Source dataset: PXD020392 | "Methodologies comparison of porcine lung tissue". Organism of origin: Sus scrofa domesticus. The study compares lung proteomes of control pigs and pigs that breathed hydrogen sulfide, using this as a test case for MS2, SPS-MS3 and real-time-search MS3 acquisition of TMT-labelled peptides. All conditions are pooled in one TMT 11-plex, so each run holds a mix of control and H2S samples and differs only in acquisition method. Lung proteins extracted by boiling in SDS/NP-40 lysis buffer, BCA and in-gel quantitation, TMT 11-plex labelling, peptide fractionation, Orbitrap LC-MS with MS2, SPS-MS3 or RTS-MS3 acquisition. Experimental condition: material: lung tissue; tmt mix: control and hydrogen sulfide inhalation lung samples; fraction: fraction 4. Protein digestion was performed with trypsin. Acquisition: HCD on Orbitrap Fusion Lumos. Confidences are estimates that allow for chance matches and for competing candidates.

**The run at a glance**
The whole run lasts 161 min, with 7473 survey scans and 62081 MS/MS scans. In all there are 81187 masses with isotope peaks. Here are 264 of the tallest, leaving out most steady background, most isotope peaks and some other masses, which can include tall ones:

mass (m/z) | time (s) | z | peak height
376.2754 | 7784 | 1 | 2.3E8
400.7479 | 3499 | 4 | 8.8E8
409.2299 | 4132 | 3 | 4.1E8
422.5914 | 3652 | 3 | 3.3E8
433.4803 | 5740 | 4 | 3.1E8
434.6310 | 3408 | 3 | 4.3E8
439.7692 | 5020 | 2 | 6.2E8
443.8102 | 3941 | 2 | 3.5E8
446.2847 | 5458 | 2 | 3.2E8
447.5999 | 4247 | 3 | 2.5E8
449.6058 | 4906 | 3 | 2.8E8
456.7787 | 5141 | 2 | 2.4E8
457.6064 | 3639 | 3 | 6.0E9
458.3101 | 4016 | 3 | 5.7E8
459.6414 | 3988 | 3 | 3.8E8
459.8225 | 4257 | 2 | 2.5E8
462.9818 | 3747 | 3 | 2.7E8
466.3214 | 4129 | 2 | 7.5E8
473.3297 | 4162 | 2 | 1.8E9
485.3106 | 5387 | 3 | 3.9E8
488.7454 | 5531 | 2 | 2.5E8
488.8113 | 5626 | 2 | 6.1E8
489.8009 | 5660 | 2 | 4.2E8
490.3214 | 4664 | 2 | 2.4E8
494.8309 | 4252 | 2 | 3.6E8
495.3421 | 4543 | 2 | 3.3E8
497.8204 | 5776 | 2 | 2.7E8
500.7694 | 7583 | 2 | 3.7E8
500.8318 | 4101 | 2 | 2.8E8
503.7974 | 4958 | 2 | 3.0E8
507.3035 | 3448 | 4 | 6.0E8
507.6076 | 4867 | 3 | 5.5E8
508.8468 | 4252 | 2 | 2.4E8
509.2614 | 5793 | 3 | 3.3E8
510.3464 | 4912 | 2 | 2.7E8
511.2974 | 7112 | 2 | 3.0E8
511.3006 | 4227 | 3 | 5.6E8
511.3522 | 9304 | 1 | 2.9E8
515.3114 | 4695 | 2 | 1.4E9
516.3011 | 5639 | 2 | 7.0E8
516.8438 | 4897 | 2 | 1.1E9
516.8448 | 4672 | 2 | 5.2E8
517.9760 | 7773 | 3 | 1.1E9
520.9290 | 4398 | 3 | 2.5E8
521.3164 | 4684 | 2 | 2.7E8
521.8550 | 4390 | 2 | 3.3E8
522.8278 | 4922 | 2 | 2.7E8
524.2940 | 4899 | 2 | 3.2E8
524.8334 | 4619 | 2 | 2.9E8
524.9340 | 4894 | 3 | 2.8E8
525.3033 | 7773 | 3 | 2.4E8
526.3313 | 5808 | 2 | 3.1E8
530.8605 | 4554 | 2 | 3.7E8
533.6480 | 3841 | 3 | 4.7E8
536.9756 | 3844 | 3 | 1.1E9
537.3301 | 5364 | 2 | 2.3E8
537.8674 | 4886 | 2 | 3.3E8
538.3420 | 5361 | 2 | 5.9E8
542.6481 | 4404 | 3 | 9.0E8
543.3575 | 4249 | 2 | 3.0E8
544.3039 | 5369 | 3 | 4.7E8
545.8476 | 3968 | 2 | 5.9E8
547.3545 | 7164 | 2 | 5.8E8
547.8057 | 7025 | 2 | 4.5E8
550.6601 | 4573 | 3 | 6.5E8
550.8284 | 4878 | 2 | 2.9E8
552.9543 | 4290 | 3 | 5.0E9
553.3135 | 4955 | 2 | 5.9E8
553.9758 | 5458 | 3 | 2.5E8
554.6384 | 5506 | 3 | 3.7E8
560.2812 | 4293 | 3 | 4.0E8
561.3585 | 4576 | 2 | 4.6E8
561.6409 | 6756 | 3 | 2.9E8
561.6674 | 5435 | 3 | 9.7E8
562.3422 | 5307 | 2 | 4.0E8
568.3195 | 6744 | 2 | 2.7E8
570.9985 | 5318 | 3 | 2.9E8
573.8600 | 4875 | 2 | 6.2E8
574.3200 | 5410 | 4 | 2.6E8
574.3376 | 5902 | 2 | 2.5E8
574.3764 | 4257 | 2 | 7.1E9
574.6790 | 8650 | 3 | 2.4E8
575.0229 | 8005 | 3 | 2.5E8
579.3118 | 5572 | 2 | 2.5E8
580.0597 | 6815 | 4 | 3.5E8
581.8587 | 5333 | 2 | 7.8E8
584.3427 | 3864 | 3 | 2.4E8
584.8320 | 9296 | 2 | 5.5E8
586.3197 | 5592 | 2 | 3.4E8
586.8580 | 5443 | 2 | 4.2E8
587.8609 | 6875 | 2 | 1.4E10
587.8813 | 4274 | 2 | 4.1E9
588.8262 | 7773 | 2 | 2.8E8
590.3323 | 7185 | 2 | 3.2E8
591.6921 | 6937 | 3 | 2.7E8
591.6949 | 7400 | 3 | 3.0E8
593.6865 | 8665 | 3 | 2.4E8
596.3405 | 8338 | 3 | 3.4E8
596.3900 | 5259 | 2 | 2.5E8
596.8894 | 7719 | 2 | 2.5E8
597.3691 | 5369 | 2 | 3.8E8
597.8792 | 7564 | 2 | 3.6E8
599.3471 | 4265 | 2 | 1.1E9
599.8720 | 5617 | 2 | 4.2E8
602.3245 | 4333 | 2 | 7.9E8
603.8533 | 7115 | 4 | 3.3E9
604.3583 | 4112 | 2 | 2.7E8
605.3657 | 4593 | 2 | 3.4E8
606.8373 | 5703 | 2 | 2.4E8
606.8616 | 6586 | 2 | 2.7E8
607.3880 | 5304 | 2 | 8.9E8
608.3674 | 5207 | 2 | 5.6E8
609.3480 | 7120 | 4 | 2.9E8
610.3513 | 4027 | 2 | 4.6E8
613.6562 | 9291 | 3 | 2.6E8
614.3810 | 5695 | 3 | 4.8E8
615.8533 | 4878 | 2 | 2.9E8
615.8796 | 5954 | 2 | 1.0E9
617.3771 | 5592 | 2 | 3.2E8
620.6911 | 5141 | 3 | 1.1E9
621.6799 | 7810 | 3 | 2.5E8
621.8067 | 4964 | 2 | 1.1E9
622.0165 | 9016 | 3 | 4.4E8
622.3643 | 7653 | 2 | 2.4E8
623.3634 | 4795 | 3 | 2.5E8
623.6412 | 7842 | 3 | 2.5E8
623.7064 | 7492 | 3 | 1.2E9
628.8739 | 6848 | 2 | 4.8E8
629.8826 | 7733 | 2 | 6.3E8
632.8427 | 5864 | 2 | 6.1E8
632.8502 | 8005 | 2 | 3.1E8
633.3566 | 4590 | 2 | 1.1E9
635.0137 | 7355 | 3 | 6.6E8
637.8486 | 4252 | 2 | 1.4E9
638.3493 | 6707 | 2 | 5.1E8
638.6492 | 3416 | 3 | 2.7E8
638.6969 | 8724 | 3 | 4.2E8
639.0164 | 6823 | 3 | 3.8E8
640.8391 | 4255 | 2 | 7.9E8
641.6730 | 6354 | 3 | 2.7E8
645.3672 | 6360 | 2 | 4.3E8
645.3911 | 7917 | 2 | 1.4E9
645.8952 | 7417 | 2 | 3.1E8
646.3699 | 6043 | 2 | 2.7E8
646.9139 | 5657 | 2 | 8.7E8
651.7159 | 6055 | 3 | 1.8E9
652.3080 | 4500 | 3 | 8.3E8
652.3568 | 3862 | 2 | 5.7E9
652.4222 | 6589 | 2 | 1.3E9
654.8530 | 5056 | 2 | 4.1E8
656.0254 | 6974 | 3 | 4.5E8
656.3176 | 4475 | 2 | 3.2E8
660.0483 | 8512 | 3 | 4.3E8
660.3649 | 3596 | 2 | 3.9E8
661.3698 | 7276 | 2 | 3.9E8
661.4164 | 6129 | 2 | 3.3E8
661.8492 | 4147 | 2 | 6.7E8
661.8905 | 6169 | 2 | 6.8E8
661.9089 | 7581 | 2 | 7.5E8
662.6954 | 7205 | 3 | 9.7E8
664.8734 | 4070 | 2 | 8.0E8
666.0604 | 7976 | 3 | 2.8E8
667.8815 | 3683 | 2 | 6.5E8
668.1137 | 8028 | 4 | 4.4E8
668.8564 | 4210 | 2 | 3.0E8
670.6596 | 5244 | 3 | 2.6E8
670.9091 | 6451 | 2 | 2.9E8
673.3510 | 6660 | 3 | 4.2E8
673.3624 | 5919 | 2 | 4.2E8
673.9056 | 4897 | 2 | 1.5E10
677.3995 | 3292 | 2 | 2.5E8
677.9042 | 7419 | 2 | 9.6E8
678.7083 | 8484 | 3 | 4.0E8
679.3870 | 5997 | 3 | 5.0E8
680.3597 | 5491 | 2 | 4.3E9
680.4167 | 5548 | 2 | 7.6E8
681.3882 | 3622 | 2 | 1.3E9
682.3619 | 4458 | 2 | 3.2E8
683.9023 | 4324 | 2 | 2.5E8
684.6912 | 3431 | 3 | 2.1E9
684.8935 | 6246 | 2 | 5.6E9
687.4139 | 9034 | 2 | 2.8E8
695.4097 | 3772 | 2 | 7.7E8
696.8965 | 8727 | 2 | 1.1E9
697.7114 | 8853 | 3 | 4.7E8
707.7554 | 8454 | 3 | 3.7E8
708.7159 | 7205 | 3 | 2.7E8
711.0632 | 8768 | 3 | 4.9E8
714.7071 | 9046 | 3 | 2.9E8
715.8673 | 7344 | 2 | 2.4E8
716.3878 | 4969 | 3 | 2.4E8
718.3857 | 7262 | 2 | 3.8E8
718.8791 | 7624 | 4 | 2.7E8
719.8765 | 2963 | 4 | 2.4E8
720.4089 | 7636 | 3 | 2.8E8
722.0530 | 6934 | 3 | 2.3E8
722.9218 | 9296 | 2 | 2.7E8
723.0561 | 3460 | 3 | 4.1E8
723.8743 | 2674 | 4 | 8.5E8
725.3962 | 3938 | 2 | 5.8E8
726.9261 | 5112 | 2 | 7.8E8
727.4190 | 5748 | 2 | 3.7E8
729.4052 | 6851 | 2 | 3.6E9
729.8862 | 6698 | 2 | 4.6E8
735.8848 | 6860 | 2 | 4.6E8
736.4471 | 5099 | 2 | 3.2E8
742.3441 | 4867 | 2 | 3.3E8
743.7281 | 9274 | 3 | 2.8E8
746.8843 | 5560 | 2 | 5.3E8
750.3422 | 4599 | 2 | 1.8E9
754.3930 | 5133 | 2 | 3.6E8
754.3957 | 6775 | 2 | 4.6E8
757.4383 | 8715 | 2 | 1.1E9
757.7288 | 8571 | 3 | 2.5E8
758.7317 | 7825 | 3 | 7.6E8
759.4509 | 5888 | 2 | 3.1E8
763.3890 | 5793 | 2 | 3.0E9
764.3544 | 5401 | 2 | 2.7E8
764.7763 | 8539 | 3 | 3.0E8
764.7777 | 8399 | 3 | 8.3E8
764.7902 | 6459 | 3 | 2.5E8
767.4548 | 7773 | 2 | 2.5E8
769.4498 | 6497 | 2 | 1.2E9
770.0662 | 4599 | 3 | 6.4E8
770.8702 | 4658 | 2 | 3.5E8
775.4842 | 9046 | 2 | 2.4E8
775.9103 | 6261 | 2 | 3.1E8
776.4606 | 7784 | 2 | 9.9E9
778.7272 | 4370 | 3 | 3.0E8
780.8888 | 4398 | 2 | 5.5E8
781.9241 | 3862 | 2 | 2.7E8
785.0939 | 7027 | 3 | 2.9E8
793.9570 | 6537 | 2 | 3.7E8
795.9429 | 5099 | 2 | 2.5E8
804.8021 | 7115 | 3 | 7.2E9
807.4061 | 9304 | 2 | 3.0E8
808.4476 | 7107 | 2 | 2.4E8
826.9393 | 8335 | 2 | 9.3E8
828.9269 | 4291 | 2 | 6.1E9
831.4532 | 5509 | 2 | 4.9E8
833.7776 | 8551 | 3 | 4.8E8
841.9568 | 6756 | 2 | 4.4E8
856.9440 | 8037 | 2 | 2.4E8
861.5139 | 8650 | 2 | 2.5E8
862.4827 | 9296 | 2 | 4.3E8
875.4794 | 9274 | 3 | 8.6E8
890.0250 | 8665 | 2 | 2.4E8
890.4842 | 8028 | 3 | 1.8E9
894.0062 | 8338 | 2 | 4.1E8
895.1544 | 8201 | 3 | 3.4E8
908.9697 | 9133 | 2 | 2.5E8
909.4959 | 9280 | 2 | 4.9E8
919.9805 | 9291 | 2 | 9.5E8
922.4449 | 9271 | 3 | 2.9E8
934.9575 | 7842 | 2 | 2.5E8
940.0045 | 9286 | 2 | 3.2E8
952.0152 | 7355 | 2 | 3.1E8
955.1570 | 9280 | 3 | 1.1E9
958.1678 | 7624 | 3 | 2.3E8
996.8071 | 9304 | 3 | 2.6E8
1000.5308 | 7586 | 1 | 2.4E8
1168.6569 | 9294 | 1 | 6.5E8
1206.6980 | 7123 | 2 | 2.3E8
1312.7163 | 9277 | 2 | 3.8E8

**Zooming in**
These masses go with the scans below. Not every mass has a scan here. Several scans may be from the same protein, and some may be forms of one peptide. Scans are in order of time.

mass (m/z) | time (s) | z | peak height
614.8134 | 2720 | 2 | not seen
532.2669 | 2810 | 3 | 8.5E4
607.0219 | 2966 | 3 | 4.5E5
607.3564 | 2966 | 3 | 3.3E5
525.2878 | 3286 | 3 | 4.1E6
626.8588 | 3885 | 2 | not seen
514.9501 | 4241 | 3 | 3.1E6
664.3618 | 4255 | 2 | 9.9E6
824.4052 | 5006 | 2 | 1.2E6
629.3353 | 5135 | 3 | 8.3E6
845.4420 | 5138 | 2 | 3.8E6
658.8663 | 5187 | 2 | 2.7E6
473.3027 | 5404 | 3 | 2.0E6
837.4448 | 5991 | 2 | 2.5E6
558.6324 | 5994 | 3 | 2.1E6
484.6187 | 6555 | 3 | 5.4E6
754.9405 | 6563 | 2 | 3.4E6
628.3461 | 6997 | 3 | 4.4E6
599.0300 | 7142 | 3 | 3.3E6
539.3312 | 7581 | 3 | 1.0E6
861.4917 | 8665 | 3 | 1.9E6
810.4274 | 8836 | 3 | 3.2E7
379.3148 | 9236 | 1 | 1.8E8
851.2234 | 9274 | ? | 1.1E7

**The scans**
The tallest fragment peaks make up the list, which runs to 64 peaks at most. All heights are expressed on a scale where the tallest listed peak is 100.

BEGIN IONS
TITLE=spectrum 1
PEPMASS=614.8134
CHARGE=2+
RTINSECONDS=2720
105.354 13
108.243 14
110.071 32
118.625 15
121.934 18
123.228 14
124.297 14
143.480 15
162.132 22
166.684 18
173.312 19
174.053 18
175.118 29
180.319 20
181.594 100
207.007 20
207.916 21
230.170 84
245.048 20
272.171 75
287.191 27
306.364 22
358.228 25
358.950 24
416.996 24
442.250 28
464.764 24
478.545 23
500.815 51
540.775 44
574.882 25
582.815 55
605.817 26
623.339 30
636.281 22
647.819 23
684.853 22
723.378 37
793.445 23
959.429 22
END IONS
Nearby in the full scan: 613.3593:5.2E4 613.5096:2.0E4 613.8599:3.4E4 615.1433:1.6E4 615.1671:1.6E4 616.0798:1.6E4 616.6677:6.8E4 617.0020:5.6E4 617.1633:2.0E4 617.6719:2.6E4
Peaks accounted for: no ion series assigned
Candidates: no peptide assigned

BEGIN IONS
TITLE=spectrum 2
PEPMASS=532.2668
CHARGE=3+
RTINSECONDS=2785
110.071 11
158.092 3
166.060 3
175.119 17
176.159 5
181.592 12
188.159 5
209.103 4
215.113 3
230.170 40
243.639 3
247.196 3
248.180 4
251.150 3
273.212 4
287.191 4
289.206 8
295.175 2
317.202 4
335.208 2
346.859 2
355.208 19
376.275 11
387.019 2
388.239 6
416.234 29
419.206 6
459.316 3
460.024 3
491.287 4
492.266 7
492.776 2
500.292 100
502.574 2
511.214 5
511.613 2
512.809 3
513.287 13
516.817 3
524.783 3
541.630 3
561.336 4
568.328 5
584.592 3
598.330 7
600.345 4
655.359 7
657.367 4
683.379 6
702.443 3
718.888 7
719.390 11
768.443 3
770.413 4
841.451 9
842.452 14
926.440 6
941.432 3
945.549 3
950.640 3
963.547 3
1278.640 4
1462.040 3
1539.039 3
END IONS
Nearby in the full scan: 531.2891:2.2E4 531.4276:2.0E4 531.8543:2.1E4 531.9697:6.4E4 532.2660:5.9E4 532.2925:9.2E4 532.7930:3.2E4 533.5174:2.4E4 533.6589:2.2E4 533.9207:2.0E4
Peaks accounted for:
ion	m/z
immonium H	110.071
y1-NH3	158.092
y1	175.119
cleaved tag	230.170
b1	287.191
y3-CH4SO	355.208
a2	388.239
b2	416.234
y3	419.206
y4-CH4SO	492.266
b3	513.287
b7	926.440
Candidates:
* (+229.16)-GEPPNSDLHPM(+15.99)R	55%
From: Serine/threonine-protein kinase 25 (STK25, A0A8D1D2P5), if the peptide is right

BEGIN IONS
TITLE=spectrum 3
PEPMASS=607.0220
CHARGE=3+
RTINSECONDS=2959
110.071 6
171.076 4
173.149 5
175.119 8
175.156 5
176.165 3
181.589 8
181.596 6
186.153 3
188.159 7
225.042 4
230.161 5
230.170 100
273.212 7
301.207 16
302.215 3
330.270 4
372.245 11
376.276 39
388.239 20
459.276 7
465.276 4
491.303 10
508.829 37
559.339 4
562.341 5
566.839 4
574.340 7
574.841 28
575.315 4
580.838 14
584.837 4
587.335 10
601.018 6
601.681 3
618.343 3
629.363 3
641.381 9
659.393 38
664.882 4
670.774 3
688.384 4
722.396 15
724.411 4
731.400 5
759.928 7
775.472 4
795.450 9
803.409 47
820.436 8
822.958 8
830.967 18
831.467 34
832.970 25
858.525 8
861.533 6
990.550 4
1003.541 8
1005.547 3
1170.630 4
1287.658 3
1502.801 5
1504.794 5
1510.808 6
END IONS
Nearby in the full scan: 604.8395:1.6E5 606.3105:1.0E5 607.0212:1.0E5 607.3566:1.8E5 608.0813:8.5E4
Peaks accounted for:
ion	m/z
cleaved tag	230.170
a1	273.212
b1	301.207
b2	372.245
y1	376.276
b3	459.276
y2	491.303
y5++	508.829
a4	559.339
y3	562.341
int TDK(+229.16)	574.340
b7++	580.838
b4	587.335
precursor-H2O+++	601.018
b8++	629.363
y4-H2O	641.381
y4	659.393
b9++	664.882
b5	688.384
b10++	722.396
y9++	724.411
y10++	759.928
b6	803.409
Candidates:
* (+229.16)-AASQTDK(+229.16)PADK(+229.16)	99%
From: Ena/VASP-like protein (A0A8D0ZV08)

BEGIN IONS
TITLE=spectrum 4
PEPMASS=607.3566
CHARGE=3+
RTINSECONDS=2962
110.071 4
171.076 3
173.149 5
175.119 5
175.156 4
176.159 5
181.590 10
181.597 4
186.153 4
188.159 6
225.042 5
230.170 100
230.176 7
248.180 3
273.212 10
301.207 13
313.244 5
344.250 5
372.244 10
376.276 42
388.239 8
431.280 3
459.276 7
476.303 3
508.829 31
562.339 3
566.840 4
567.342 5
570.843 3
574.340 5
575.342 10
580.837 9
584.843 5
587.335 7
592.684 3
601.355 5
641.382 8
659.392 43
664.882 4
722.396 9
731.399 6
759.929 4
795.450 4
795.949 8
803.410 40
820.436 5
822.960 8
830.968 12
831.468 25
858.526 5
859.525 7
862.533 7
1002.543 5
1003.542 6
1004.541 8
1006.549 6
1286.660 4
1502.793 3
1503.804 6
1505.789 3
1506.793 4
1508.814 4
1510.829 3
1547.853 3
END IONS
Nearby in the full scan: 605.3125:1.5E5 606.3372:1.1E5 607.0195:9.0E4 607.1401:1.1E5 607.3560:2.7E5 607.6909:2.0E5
Peaks accounted for:
ion	m/z
cleaved tag	230.170
a1	273.212
b1	301.207
a2	344.250
b2	372.244
y1	376.276
a3	431.280
b3	459.276
y5++	508.829
y3	562.339
int TDK(+229.16)	574.340
int TDK(+229.16) M+1	575.342
b7++	580.837
b4	587.335
y4-H2O	641.382
y4	659.392
b9++	664.882
b10++	722.396
y10++	759.929
b6	803.410
Candidates:
* (+229.16)-AASQTDK(+229.16)PADK(+229.16) at M+1	99%
From: Ena/VASP-like protein (A0A8D0ZV08)

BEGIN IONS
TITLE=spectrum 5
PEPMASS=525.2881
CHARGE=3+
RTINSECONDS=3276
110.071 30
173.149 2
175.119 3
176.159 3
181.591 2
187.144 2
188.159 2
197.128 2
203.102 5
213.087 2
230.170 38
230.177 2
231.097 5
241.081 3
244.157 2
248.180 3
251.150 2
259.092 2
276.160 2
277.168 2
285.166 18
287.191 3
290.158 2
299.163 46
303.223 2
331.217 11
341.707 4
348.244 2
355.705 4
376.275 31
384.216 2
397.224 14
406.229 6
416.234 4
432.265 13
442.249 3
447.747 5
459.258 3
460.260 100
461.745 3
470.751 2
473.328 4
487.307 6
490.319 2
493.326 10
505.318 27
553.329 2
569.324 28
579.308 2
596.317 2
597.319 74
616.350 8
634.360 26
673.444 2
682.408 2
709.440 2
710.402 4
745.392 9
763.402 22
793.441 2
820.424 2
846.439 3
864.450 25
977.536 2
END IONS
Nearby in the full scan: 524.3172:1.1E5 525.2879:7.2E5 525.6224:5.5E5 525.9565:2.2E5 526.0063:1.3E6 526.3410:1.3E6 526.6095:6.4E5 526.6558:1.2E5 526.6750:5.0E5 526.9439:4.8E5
Peaks accounted for:
ion	m/z
immonium H	110.071
int TE-CO	203.102
int TE-H2O	213.087
cleaved tag	230.170
int TE	231.097
int EE-H2O	241.081
y2-H2O++	244.157
int HL	251.150
int EE	259.092
b3-H2O++	290.158
b3++	299.163
a1	303.223
b1	331.217
b4++	355.705
y1	376.275
b5-H2O++	397.224
b5++	406.229
a2	432.265
b2-H2O	442.249
b2	460.260
b6-H2O++	461.745
b6++	470.751
y2-H2O	487.307
y2	505.318
a3	569.324
b3-H2O	579.308
b3	597.319
y3-H2O	616.350
y3	634.360
a4	682.408
b4	710.402
y4-H2O	745.392
y4	763.402
b5-H2O	793.441
y5-H2O	846.439
y5	864.450
y6	977.536
Candidates:
* (+229.16)-TEHLTEEEK(+229.16)	99%
From: Ankyrin repeat domain 13A (ANKRD13A, A0A287AJ61)

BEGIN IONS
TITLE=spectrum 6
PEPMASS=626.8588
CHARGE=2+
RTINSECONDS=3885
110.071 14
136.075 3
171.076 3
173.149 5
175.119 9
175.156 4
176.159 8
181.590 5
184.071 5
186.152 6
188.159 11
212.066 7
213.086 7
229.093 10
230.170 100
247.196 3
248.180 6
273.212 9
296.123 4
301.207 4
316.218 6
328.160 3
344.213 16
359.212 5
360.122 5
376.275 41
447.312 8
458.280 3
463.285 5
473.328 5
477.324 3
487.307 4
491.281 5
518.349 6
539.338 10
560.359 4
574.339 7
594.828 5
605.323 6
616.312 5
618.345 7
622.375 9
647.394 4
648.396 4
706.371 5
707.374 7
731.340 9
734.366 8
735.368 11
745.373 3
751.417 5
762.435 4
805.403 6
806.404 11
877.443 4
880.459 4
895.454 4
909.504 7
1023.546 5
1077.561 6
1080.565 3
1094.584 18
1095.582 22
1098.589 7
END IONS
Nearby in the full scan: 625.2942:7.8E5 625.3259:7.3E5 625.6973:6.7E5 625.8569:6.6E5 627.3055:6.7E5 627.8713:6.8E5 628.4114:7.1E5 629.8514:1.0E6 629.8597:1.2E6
Peaks accounted for:
ion	m/z
cleaved tag	230.170
a1	316.218
b1	344.213
y1	376.275
y2	447.312
a2	463.285
b2	491.281
y3	518.349
b3	605.323
y4	647.394
y4 M+1	648.396
a4	706.371
a4 M+1	707.374
b4	734.366
b4 M+1	735.368
b5	805.403
b5 M+1	806.404
Candidates:
* (+229.16)-NFNEAAK(+229.16) at M+1	90%
From: Cytochrome c oxidase assembly factor 7 (COA7, A0A8D0P592)

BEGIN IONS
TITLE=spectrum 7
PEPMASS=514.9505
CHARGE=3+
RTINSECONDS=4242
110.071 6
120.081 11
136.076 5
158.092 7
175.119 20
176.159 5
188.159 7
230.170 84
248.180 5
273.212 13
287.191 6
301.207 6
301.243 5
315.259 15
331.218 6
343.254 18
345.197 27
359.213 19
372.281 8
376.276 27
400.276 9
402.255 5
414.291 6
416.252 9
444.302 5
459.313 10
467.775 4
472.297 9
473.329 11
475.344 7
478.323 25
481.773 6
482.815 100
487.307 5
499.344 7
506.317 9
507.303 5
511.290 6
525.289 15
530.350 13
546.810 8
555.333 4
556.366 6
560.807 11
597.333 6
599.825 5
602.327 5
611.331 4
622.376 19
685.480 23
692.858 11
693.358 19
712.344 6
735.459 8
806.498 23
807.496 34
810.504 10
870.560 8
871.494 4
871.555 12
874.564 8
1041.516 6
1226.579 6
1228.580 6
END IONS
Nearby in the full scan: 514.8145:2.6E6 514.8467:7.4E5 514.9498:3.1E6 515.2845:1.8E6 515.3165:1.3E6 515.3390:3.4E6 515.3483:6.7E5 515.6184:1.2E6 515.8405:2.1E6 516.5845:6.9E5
Peaks accounted for:
ion	m/z
immonium F	120.081
y1-NH3	158.092
y1	175.119
cleaved tag	230.170
b1	345.197
b3++	416.252
b4++	481.773
b5++	525.289
b6++	560.807
y8++	599.825
b7-H2O++	602.327
b7++	611.331
y6	712.344
Candidates:
* (+229.16)-DK(+229.16)EMSATFR	99%
From: Lysophosphatidic acid receptor 1 (A0A480SNZ7)

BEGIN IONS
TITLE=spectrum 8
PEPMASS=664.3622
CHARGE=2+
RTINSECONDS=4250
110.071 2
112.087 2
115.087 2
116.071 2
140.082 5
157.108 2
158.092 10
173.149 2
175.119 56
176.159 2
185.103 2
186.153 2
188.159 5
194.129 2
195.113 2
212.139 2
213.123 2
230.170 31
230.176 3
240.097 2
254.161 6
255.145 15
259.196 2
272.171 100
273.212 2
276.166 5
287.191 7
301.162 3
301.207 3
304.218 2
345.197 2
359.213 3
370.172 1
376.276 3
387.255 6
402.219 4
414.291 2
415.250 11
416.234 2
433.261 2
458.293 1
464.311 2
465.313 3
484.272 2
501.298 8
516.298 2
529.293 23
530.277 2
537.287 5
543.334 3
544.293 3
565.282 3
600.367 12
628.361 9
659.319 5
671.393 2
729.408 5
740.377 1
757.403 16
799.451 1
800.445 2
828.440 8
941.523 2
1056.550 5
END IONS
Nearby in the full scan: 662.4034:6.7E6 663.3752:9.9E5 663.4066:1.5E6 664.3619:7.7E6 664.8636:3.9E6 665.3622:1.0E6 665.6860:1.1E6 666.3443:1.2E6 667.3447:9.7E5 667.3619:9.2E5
Peaks accounted for:
ion	m/z
immonium R-NH3	112.087
y1-H2O	157.108
y1-NH3	158.092
y1	175.119
cleaved tag	230.170
y2-H2O	254.161
y2-NH3	255.145
a1	259.196
y2	272.171
b1	287.191
y3-NH3	370.172
a2	387.255
b2	415.250
a3	501.298
b3	529.293
a4	600.367
b4	628.361
a5	729.408
b5-NH3	740.377
b5	757.403
a6	800.445
b6	828.440
b7	941.523
b8	1056.550
Candidates:
* (+229.16)-GQNVEALDPR	99%
From: Ankyrin repeat domain 13A (ANKRD13A, A0A287AJ61)

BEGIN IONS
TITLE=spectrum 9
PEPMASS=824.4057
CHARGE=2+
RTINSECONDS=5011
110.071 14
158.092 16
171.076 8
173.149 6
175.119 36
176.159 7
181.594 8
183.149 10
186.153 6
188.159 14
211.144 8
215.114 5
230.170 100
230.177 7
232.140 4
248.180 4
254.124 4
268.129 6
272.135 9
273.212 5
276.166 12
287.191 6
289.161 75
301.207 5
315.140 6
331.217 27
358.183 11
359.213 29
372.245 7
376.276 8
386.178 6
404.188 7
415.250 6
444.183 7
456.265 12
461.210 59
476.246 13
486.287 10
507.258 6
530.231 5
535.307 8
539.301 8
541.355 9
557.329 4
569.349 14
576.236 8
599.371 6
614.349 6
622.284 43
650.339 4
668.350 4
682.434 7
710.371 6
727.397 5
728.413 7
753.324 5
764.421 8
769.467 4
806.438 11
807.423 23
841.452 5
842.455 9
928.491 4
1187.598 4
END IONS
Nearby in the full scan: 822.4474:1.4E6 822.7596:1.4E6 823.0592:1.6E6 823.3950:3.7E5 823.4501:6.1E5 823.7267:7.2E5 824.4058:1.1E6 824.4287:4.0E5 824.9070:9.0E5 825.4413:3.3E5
Peaks accounted for:
ion	m/z
y1-NH3	158.092
y1	175.119
cleaved tag	230.170
y2	276.166
b1	287.191
b2	415.250
y4	476.246
b3	486.287
b4	599.371
b5	728.413
b7	928.491
Candidates:
* (+229.16)-GQALEEAEDAETR	90%
From: ALS2 C-terminal-like protein (ALS2CL, A0A8D1Q0Y7)

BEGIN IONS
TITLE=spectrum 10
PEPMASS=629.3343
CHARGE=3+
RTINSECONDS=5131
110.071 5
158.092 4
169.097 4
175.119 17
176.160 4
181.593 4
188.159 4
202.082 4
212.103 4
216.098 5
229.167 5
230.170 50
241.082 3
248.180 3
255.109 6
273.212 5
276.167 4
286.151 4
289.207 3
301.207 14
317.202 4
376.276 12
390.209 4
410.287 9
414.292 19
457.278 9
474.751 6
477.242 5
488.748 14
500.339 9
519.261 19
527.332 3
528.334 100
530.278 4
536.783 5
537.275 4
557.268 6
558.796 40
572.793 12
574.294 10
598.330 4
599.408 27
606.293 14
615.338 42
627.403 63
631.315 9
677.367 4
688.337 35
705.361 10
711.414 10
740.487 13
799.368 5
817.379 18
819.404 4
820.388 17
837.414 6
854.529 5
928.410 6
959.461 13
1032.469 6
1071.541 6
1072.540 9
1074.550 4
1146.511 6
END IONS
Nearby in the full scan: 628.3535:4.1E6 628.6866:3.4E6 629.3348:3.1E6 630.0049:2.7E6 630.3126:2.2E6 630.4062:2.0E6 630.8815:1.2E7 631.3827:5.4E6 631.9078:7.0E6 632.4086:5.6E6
Peaks accounted for:
ion	m/z
y1-NH3	158.092
y1	175.119
int NS	202.082
int GGP	212.103
int SQ	216.098
cleaved tag	230.170
a1	273.212
y2-NH3	286.151
b1	301.207
y3	390.209
b2	414.292
y4	477.242
a3	500.339
b3	528.334
y5-NH3	557.268
y5	574.294
a4	599.408
b4	627.403
y6	631.315
y7	688.337
b5	740.487
y8-H2O	799.368
y8	817.379
b6	854.529
y9-NH3	928.410
y10	1032.469
y11	1146.511
Candidates:
* (+229.16)-ALNVINSQEGGPSSQR	99%
From: Ena/VASP-like protein (A0A8D0ZV08)

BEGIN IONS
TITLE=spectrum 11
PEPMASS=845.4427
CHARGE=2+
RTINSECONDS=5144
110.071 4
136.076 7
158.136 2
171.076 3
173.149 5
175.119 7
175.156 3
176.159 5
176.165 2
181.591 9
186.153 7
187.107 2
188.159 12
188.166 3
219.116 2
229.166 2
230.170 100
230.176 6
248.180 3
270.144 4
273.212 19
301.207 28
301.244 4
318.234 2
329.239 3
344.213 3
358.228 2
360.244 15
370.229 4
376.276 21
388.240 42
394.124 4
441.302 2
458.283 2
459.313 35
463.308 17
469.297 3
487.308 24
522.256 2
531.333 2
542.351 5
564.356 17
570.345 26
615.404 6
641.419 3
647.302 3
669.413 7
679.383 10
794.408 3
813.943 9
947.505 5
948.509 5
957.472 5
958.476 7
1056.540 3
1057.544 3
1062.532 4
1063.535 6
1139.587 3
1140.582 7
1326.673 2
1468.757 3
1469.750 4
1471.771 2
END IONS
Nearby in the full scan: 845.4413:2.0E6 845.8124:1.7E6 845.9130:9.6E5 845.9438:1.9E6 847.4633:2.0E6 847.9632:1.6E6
Peaks accounted for:
ion	m/z
immonium Y	136.076
int SV	187.107
cleaved tag	230.170
a1	273.212
b1	301.207
a2	360.244
b2-H2O	370.229
y1	376.276
b2	388.240
int YDD	394.124
a3	459.313
y2	463.308
b3-H2O	469.297
b3	487.308
y3	564.356
b4-CH4SO	570.345
b5-CH4SO	669.413
y4	679.383
y5	794.408
b7-CH4SO	947.505
b7-CH4SO M+1	948.509
y6	957.472
y7	1056.540
y7 M+1	1057.544
b8-CH4SO	1062.532
Candidates:
* (+229.16)-ASVM(+15.99)VYDDTSK(+229.16)	99%
From: Ena/VASP-like protein (A0A8D0ZV08)

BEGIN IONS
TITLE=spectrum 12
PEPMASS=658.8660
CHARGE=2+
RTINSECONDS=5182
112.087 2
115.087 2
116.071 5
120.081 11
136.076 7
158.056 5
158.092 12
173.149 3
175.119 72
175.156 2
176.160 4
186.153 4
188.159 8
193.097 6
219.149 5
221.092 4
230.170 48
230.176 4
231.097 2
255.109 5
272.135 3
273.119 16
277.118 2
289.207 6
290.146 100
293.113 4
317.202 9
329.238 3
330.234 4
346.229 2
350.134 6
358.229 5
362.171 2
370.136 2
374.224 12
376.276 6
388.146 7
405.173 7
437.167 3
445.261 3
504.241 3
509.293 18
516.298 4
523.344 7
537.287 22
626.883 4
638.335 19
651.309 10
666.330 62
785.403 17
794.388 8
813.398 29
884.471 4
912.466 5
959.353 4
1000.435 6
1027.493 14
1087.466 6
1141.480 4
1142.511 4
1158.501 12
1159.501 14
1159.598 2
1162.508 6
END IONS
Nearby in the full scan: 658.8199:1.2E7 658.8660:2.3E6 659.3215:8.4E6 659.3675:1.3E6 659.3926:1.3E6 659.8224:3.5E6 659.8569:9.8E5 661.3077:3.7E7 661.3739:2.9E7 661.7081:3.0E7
Peaks accounted for:
ion	m/z
immonium F	120.081
immonium Y	136.076
cleaved tag	230.170
a1	330.234
b1	358.229
y1	376.276
b2	445.261
b3	516.298
y2	523.344
b5	794.388
Candidates:
* (+229.16)-QSAYDFK(+229.16)	90%
From: Serine/threonine-protein kinase 25 (STK25, A0A8D1D2P5)
Likely also present: (+229.16)-SGYEFVDDR [z=2] - y1 175.119, y2 290.146, b2 374.224, y3 405.173, y4 504.241, b3 537.287, y5 651.309, b4 666.330, b5 813.398, b6 912.466, y8 1000.435, b7 1027.493

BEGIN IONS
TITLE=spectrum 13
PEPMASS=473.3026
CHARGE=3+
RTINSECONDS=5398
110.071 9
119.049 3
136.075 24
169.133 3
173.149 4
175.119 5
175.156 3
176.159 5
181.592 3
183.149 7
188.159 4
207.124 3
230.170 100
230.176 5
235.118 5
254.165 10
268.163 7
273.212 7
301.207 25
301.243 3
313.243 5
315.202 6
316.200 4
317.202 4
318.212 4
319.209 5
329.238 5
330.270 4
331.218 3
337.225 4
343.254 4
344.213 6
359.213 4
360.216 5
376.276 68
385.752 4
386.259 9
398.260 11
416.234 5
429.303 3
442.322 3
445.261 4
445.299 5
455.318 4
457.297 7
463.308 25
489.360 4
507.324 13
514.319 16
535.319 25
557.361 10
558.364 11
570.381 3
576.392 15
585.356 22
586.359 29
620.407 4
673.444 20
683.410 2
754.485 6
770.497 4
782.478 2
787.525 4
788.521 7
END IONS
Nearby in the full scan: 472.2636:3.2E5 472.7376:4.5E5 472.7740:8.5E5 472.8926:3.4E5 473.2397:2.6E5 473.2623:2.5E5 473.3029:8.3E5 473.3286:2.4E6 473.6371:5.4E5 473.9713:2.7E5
Peaks accounted for:
ion	m/z
immonium H	110.071
cleaved tag	230.170
b3++	268.163
a1	273.212
b1	301.207
y4++	337.225
y1	376.276
y5++	385.752
b2	398.260
y2-H2O	445.299
y2	463.308
a3	507.324
b3	535.319
y3	576.392
y4	673.444
y5	770.497
Candidates:
* (+229.16)-APHLPPLSK(+229.16)	99%
From: OCIA domain-containing protein 1 (OCIAD2, A0A8D1J864)

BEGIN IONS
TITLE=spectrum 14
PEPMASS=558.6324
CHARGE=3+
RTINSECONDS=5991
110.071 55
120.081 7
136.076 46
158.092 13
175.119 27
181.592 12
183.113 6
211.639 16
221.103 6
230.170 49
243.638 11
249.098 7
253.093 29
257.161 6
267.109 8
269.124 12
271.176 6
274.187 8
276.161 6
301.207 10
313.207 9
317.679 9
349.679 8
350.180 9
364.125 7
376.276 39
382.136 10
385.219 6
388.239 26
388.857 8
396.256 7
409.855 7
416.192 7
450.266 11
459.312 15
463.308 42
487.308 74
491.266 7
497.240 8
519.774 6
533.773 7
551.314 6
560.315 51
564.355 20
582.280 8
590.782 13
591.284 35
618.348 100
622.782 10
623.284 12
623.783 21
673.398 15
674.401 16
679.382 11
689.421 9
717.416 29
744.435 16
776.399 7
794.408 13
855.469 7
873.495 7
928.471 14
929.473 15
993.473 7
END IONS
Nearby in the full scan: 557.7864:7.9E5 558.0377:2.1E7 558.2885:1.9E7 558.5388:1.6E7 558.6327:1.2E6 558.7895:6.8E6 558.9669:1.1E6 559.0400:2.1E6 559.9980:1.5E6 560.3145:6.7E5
Compared with scan 11, the neutral mass is about 16.00 Da lighter. Shared peaks include scan 11's b1, b2, b3, y1, y2, y3, y4 and y5.
Peaks accounted for:
ion	m/z
immonium Y	136.076
cleaved tag	230.170
b1	301.207
y1	376.276
b2	388.239
a3	459.312
y2	463.308
b3	487.308
y7-H2O++	519.774
y3	564.355
b4	618.348
y4	679.382
a5	689.421
b5	717.416
y5-H2O	776.399
y5	794.408
Candidates:
* (+229.16)-ASVMVYDDTSK(+229.16)	99%
From: Ena/VASP-like protein (A0A8D0ZV08)

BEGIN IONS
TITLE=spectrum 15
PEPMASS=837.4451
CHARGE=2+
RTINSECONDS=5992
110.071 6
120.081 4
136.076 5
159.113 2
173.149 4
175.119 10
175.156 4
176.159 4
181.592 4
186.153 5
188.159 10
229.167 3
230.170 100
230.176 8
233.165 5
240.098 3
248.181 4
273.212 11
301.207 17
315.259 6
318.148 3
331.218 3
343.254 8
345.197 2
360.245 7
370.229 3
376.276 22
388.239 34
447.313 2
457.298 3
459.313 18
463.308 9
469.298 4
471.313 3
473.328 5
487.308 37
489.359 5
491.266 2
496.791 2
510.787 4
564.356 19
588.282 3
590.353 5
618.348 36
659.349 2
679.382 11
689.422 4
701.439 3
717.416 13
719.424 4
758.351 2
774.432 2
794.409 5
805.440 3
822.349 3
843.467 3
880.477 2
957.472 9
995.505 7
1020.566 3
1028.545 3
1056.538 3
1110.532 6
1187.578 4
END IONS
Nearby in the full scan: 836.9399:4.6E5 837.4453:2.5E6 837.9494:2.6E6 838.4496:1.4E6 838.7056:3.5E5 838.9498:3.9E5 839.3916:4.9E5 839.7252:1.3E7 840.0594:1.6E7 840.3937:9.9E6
The same neutral mass as scan 14, in a different charge state and at about the same time. Recurring here: that scan's b3, b4, b5, y1, y2, y3, y4 and y5.
Peaks accounted for:
ion	m/z
immonium Y	136.076
cleaved tag	230.170
a1	273.212
b1	301.207
int SVM	318.148
a2	360.245
b2-H2O	370.229
y1	376.276
b2	388.239
a3	459.313
y2	463.308
b3-H2O	469.298
b3	487.308
y3	564.356
a4	590.353
b4	618.348
y4	679.382
a5	689.422
b5	717.416
y5	794.409
b6	880.477
y6	957.472
b7	995.505
y7	1056.538
b8	1110.532
y8	1187.578
Candidates:
* (+229.16)-ASVMVYDDTSK(+229.16)	99%
From: Ena/VASP-like protein (A0A8D0ZV08)

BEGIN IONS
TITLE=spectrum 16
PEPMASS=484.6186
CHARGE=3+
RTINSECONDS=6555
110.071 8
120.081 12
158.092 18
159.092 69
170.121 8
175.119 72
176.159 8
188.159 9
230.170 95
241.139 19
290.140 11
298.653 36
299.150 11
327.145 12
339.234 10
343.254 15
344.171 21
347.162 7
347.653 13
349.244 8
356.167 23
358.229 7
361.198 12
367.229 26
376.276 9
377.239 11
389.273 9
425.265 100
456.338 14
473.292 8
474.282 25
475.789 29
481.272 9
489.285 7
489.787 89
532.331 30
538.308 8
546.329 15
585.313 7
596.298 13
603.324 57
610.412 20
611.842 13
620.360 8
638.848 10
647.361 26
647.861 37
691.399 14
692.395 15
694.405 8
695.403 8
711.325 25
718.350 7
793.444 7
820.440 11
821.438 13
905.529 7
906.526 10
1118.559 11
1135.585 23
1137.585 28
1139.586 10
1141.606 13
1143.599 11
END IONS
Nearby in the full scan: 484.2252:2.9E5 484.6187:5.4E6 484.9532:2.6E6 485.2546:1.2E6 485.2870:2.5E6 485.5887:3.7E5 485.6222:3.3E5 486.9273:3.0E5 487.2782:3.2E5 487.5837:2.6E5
Peaks accounted for:
ion	m/z
immonium F	120.081
y1-NH3	158.092
immonium W	159.092
y1	175.119
cleaved tag	230.170
y2-NH3	344.171
a1	349.244
y2	361.198
b1	377.239
b3++	425.265
int K(+229.16)D	473.292
y3	474.282
b4-NH3++	481.272
b4++	489.787
y6++	538.308
b5++	546.329
y4-H2O	585.313
y4	603.324
y5	718.350
Candidates:
* (+229.16)-FK(+229.16)DELWR	99%
From: Bifunctional lysine-specific demethylase and histidyl-hydroxylase (A0A8D1T953)

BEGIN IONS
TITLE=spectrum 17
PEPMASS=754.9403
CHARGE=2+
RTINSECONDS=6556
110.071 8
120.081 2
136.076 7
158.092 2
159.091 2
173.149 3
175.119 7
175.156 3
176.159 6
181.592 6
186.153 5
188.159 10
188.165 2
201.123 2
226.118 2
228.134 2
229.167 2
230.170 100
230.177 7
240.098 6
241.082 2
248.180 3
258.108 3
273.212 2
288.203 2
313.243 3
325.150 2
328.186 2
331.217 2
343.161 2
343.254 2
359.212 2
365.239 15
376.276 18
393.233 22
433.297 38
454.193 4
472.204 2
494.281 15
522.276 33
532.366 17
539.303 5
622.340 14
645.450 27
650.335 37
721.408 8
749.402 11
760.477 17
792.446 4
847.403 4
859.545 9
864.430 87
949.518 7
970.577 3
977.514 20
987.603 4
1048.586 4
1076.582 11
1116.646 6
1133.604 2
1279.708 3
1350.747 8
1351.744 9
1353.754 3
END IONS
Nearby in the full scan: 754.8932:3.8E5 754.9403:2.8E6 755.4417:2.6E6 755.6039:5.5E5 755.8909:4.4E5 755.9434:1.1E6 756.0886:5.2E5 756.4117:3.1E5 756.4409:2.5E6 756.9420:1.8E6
Peaks accounted for:
ion	m/z
immonium Y	136.076
int QV	228.134
cleaved tag	230.170
int EQ-H2O	240.098
int EQ	258.108
int VDL	328.186
int QVD	343.161
a1	365.239
y1	376.276
b1	393.233
y2	433.297
int EQVD	472.204
a2	494.281
b2	522.276
y3	532.366
a3	622.340
y4	645.450
b3	650.335
a4	721.408
b4	749.402
y5	760.477
b5-NH3	847.403
y6	859.545
b5	864.430
a6	949.518
y7-NH3	970.577
b6	977.514
y7	987.603
a7	1048.586
b7	1076.582
y8	1116.646
b8	1133.604
Candidates:
* (+229.16)-YEQVDLVGK(+229.16)	99%
From: ATP-dependent RNA helicase DDX50 (A0A4X1TLH4)

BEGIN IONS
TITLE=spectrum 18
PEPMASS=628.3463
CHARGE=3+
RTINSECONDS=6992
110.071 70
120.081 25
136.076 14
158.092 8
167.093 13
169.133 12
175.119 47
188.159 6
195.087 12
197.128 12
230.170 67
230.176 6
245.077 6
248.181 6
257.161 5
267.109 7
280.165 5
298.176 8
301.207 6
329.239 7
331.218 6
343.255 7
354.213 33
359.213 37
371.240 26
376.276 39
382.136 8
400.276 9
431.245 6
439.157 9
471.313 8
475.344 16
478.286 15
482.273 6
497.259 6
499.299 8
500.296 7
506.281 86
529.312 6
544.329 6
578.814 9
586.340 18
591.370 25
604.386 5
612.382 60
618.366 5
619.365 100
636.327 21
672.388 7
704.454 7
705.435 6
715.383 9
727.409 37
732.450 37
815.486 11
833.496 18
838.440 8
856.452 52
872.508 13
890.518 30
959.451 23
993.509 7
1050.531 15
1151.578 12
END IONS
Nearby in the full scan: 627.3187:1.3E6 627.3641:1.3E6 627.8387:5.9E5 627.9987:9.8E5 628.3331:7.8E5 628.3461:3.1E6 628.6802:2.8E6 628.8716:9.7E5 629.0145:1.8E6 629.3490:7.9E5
Peaks accounted for:
ion	m/z
immonium H	110.071
immonium F	120.081
y1-NH3	158.092
int GH-CO	167.093
int PV-CO	169.133
y1	175.119
int GH	195.087
int PV	197.128
cleaved tag	230.170
int ED	245.077
y2-NH3	257.161
int HE	267.109
a1	331.218
y3-NH3	354.213
b1	359.213
y3	371.240
int HED	382.136
int GHED	439.157
a2	478.286
y4-NH3	482.273
y8++	497.259
y4	499.299
b2	506.281
b8++	578.814
a3	591.370
y5	612.382
b3	619.365
b9++	636.327
a4	704.454
y6	727.409
b4	732.450
b5-H2O	815.486
b5	833.496
y7-H2O	838.440
y7	856.452
b6-H2O	872.508
b6	890.518
y8	993.509
y9	1050.531
y10	1151.578
Candidates:
* (+229.16)-EFLLTGHEDLQPVR	99%
From: Importin 4 (TM9SF1, A0A8D1ZC26)

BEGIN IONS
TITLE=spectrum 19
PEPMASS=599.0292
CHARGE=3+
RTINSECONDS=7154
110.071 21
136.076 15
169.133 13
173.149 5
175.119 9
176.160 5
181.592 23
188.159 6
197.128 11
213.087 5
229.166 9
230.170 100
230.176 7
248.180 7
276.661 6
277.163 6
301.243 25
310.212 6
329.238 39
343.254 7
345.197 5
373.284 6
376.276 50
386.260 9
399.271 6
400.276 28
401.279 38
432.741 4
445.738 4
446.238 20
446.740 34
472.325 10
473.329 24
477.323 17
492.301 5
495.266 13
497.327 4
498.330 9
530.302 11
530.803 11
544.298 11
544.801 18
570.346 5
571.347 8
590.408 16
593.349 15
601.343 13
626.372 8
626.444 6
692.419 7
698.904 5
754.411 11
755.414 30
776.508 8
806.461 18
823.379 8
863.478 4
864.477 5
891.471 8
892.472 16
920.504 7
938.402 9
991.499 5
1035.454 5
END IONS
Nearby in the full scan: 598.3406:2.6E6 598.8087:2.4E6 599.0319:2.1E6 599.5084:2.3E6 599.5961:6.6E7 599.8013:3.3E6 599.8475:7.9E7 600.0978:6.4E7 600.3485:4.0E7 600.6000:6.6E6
Peaks accounted for:
ion	m/z
immonium Y	136.076
cleaved tag	230.170
a1	301.243
b1	329.238
y1	376.276
y2	477.323
b2	492.301
y3	590.408
b3	593.349
b4	692.419
y5	776.508
b5	806.461
b6	920.504
Candidates:
* (+229.16)-VYTVNNVSVITK(+229.16)	99%
From: Ankyrin repeat domain 13A (ANKRD13A, A0A287AJ61)

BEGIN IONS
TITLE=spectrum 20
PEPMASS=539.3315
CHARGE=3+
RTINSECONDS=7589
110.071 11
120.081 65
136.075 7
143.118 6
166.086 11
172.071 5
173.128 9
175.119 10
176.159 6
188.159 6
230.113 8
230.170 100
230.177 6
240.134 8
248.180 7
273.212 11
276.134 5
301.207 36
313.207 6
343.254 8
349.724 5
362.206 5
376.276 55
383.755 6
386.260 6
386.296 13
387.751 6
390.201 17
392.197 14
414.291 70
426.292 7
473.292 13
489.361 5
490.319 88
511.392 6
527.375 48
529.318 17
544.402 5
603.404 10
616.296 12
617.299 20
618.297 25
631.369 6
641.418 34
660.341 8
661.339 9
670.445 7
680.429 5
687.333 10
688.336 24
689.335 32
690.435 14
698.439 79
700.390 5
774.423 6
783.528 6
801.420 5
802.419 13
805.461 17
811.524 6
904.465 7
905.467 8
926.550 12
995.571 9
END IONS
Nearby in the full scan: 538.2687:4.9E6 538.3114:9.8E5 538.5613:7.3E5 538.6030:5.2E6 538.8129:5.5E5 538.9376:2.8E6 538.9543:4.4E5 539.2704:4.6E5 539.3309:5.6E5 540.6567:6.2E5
Peaks accounted for:
ion	m/z
int NG	172.071
cleaved tag	230.170
a1	273.212
b1	301.207
y1	376.276
a2	386.296
b2	414.291
y2-NH3	473.292
y2	490.319
b3	527.375
y3	603.404
b4	641.418
a5	670.445
b5-H2O	680.429
y4	690.435
b5	698.439
a6	783.528
y5	805.461
b6	811.524
b7	926.550
b8-H2O	995.571
Candidates:
* (+229.16)-AILNGIDSINK(+229.16)	99%
From: Structural maintenance of chromosomes protein (SMC3, A0A4X1TFF5)

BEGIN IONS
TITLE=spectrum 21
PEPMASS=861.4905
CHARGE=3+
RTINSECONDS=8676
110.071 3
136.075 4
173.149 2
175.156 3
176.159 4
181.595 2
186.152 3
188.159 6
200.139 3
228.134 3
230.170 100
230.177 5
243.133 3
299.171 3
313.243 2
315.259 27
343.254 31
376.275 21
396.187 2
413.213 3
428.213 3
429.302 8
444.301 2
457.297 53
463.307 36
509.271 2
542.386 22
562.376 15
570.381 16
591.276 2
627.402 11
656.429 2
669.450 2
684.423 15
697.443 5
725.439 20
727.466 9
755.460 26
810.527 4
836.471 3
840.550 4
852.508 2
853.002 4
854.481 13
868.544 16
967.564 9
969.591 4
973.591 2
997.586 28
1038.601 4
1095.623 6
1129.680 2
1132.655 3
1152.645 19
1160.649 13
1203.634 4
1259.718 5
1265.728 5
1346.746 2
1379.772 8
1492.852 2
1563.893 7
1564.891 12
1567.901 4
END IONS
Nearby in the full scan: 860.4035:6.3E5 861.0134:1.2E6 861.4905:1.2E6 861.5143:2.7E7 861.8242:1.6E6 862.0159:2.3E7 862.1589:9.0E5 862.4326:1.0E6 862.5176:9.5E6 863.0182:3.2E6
Peaks accounted for:
ion	m/z
immonium H	110.071
immonium Y	136.075
cleaved tag	230.170
a1	315.259
b1	343.254
b2	444.301
a5	669.450
b5	697.443
b6	810.527
b7	973.591
b9	1129.680
y10	1203.634
Candidates:
* (+229.16)-LTPGVIYVGHLPPSLYETQIR	90%
From: Nucleolar protein interacting with the FHA domain of MKI67 (NIFK, A0A8W4FF29)
Likely also present: (+229.16)-INIGGALEYVSK(+229.16) [z=2] - y1 376.275, b2 457.297, y2 463.307, y3 562.376, b3 570.381, b4 627.402, b5 684.423, y4 725.439, b6 755.460, y5 854.481, b7 868.544, y6 967.564, b8 997.586, y7 1038.601, y8 1095.623, y9 1152.645, b9 1160.649, b10 1259.718, y10 1265.728, b11 1346.746, y11 1379.772

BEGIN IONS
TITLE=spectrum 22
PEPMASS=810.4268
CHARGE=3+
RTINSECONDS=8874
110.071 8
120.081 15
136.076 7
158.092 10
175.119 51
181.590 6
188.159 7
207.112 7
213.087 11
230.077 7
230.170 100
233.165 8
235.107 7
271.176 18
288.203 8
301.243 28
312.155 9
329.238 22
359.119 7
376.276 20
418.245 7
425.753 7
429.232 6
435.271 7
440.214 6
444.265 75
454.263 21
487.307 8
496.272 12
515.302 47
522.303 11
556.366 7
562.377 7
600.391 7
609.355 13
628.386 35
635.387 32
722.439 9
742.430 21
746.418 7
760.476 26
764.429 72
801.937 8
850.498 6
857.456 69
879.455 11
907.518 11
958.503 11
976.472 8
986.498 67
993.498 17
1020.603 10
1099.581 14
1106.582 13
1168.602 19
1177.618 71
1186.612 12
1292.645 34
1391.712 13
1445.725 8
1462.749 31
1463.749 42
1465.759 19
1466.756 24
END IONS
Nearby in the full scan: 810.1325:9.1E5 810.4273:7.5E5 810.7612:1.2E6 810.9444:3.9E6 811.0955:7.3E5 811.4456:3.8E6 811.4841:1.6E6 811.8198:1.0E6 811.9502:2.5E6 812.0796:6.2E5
Peaks accounted for:
ion	m/z
y1-NH3	158.092
y1	175.119
cleaved tag	230.170
a1	301.243
b1	329.238
int NDE	359.119
b2	444.265
a3	487.307
b3	515.302
a4	600.391
b4	628.386
b5	742.430
b6	857.456
a7	958.503
b7	986.498
y17++	993.498
b8	1099.581
Candidates:
* (+229.16)-VDALNDEIRQLQQASTENR	90%
From: a variant or close relative of Structural maintenance of chromosomes protein (SMC3, A0A4X1TFF5)
Likely also present: (+229.16)-EHLLQGLLPDVQVPTSVK(+229.16) [z=3] - y1 376.276, b2 496.272, y3 562.377, b3 609.355, b4 722.439, y5 760.476, b5 850.498, b6 907.518, b7 1020.603

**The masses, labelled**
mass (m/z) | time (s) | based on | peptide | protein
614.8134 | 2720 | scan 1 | unknown | -
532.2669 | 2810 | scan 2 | (+229.16)-GEPPNSDLHPM(+15.99)R (uncertain) | STK25, if the peptide is right
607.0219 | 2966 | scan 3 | (+229.16)-AASQTDK(+229.16)PADK(+229.16) | Ena/VASP-like protein (A0A8D0ZV08)
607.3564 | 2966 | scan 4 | (+229.16)-AASQTDK(+229.16)PADK(+229.16) at M+1 | Ena/VASP-like protein (A0A8D0ZV08)
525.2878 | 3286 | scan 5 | (+229.16)-TEHLTEEEK(+229.16) | ANKRD13A
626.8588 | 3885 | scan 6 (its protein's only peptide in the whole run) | (+229.16)-NFNEAAK(+229.16) at M+1 | COA7 (rests on one peptide)
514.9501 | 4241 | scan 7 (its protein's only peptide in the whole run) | (+229.16)-DK(+229.16)EMSATFR | Lysophosphatidic acid receptor 1 (A0A480SNZ7) (rests on one peptide)
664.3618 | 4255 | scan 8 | (+229.16)-GQNVEALDPR | ANKRD13A
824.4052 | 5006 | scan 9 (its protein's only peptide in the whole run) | (+229.16)-GQALEEAEDAETR | ALS2CL (rests on one peptide)
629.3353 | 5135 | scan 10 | (+229.16)-ALNVINSQEGGPSSQR | Ena/VASP-like protein (A0A8D0ZV08)
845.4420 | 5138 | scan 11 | (+229.16)-ASVM(+15.99)VYDDTSK(+229.16) | Ena/VASP-like protein (A0A8D0ZV08)
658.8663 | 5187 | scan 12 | (+229.16)-QSAYDFK(+229.16) | STK25
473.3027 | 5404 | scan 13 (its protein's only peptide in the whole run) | (+229.16)-APHLPPLSK(+229.16) | OCIAD2 (rests on one peptide)
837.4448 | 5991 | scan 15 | (+229.16)-ASVMVYDDTSK(+229.16) | Ena/VASP-like protein (A0A8D0ZV08)
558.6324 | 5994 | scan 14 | (+229.16)-ASVMVYDDTSK(+229.16) | Ena/VASP-like protein (A0A8D0ZV08)
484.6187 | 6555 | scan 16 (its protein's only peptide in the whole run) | (+229.16)-FK(+229.16)DELWR | Bifunctional lysine-specific demethylase and histidyl-hydroxylase (A0A8D1T953) (rests on one peptide)
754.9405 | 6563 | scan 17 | (+229.16)-YEQVDLVGK(+229.16) | ATP-dependent RNA helicase DDX50 (A0A4X1TLH4)
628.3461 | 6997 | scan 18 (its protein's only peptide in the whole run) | (+229.16)-EFLLTGHEDLQPVR | TM9SF1 (rests on one peptide)
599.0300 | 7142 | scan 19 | (+229.16)-VYTVNNVSVITK(+229.16) | ANKRD13A
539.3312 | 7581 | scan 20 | (+229.16)-AILNGIDSINK(+229.16) | SMC3
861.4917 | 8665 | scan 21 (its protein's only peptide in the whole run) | (+229.16)-LTPGVIYVGHLPPSLYETQIR | NIFK (rests on one peptide)
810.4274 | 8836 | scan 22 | (+229.16)-VDALNDEIRQLQQASTENR | a variant or close relative of SMC3
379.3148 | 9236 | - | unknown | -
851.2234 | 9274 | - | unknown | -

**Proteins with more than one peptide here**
- Scans 3, 4, 10, 11, 14 and 15: 3 peptides of Ena/VASP-like protein (A0A8D0ZV08). These scans cover residues 17-27, 114-129 and 286-296 of its 552 residues.
- Scans 5, 8 and 19: 3 peptides of Ankyrin repeat domain 13A (ANKRD13A, A0A287AJ61). These scans cover residues 31-40, 268-279 and 282-290 of its 648 residues.
- Scans 20 and 22: 2 peptides of Structural maintenance of chromosomes protein (SMC3, A0A4X1TFF5) or of its close relatives.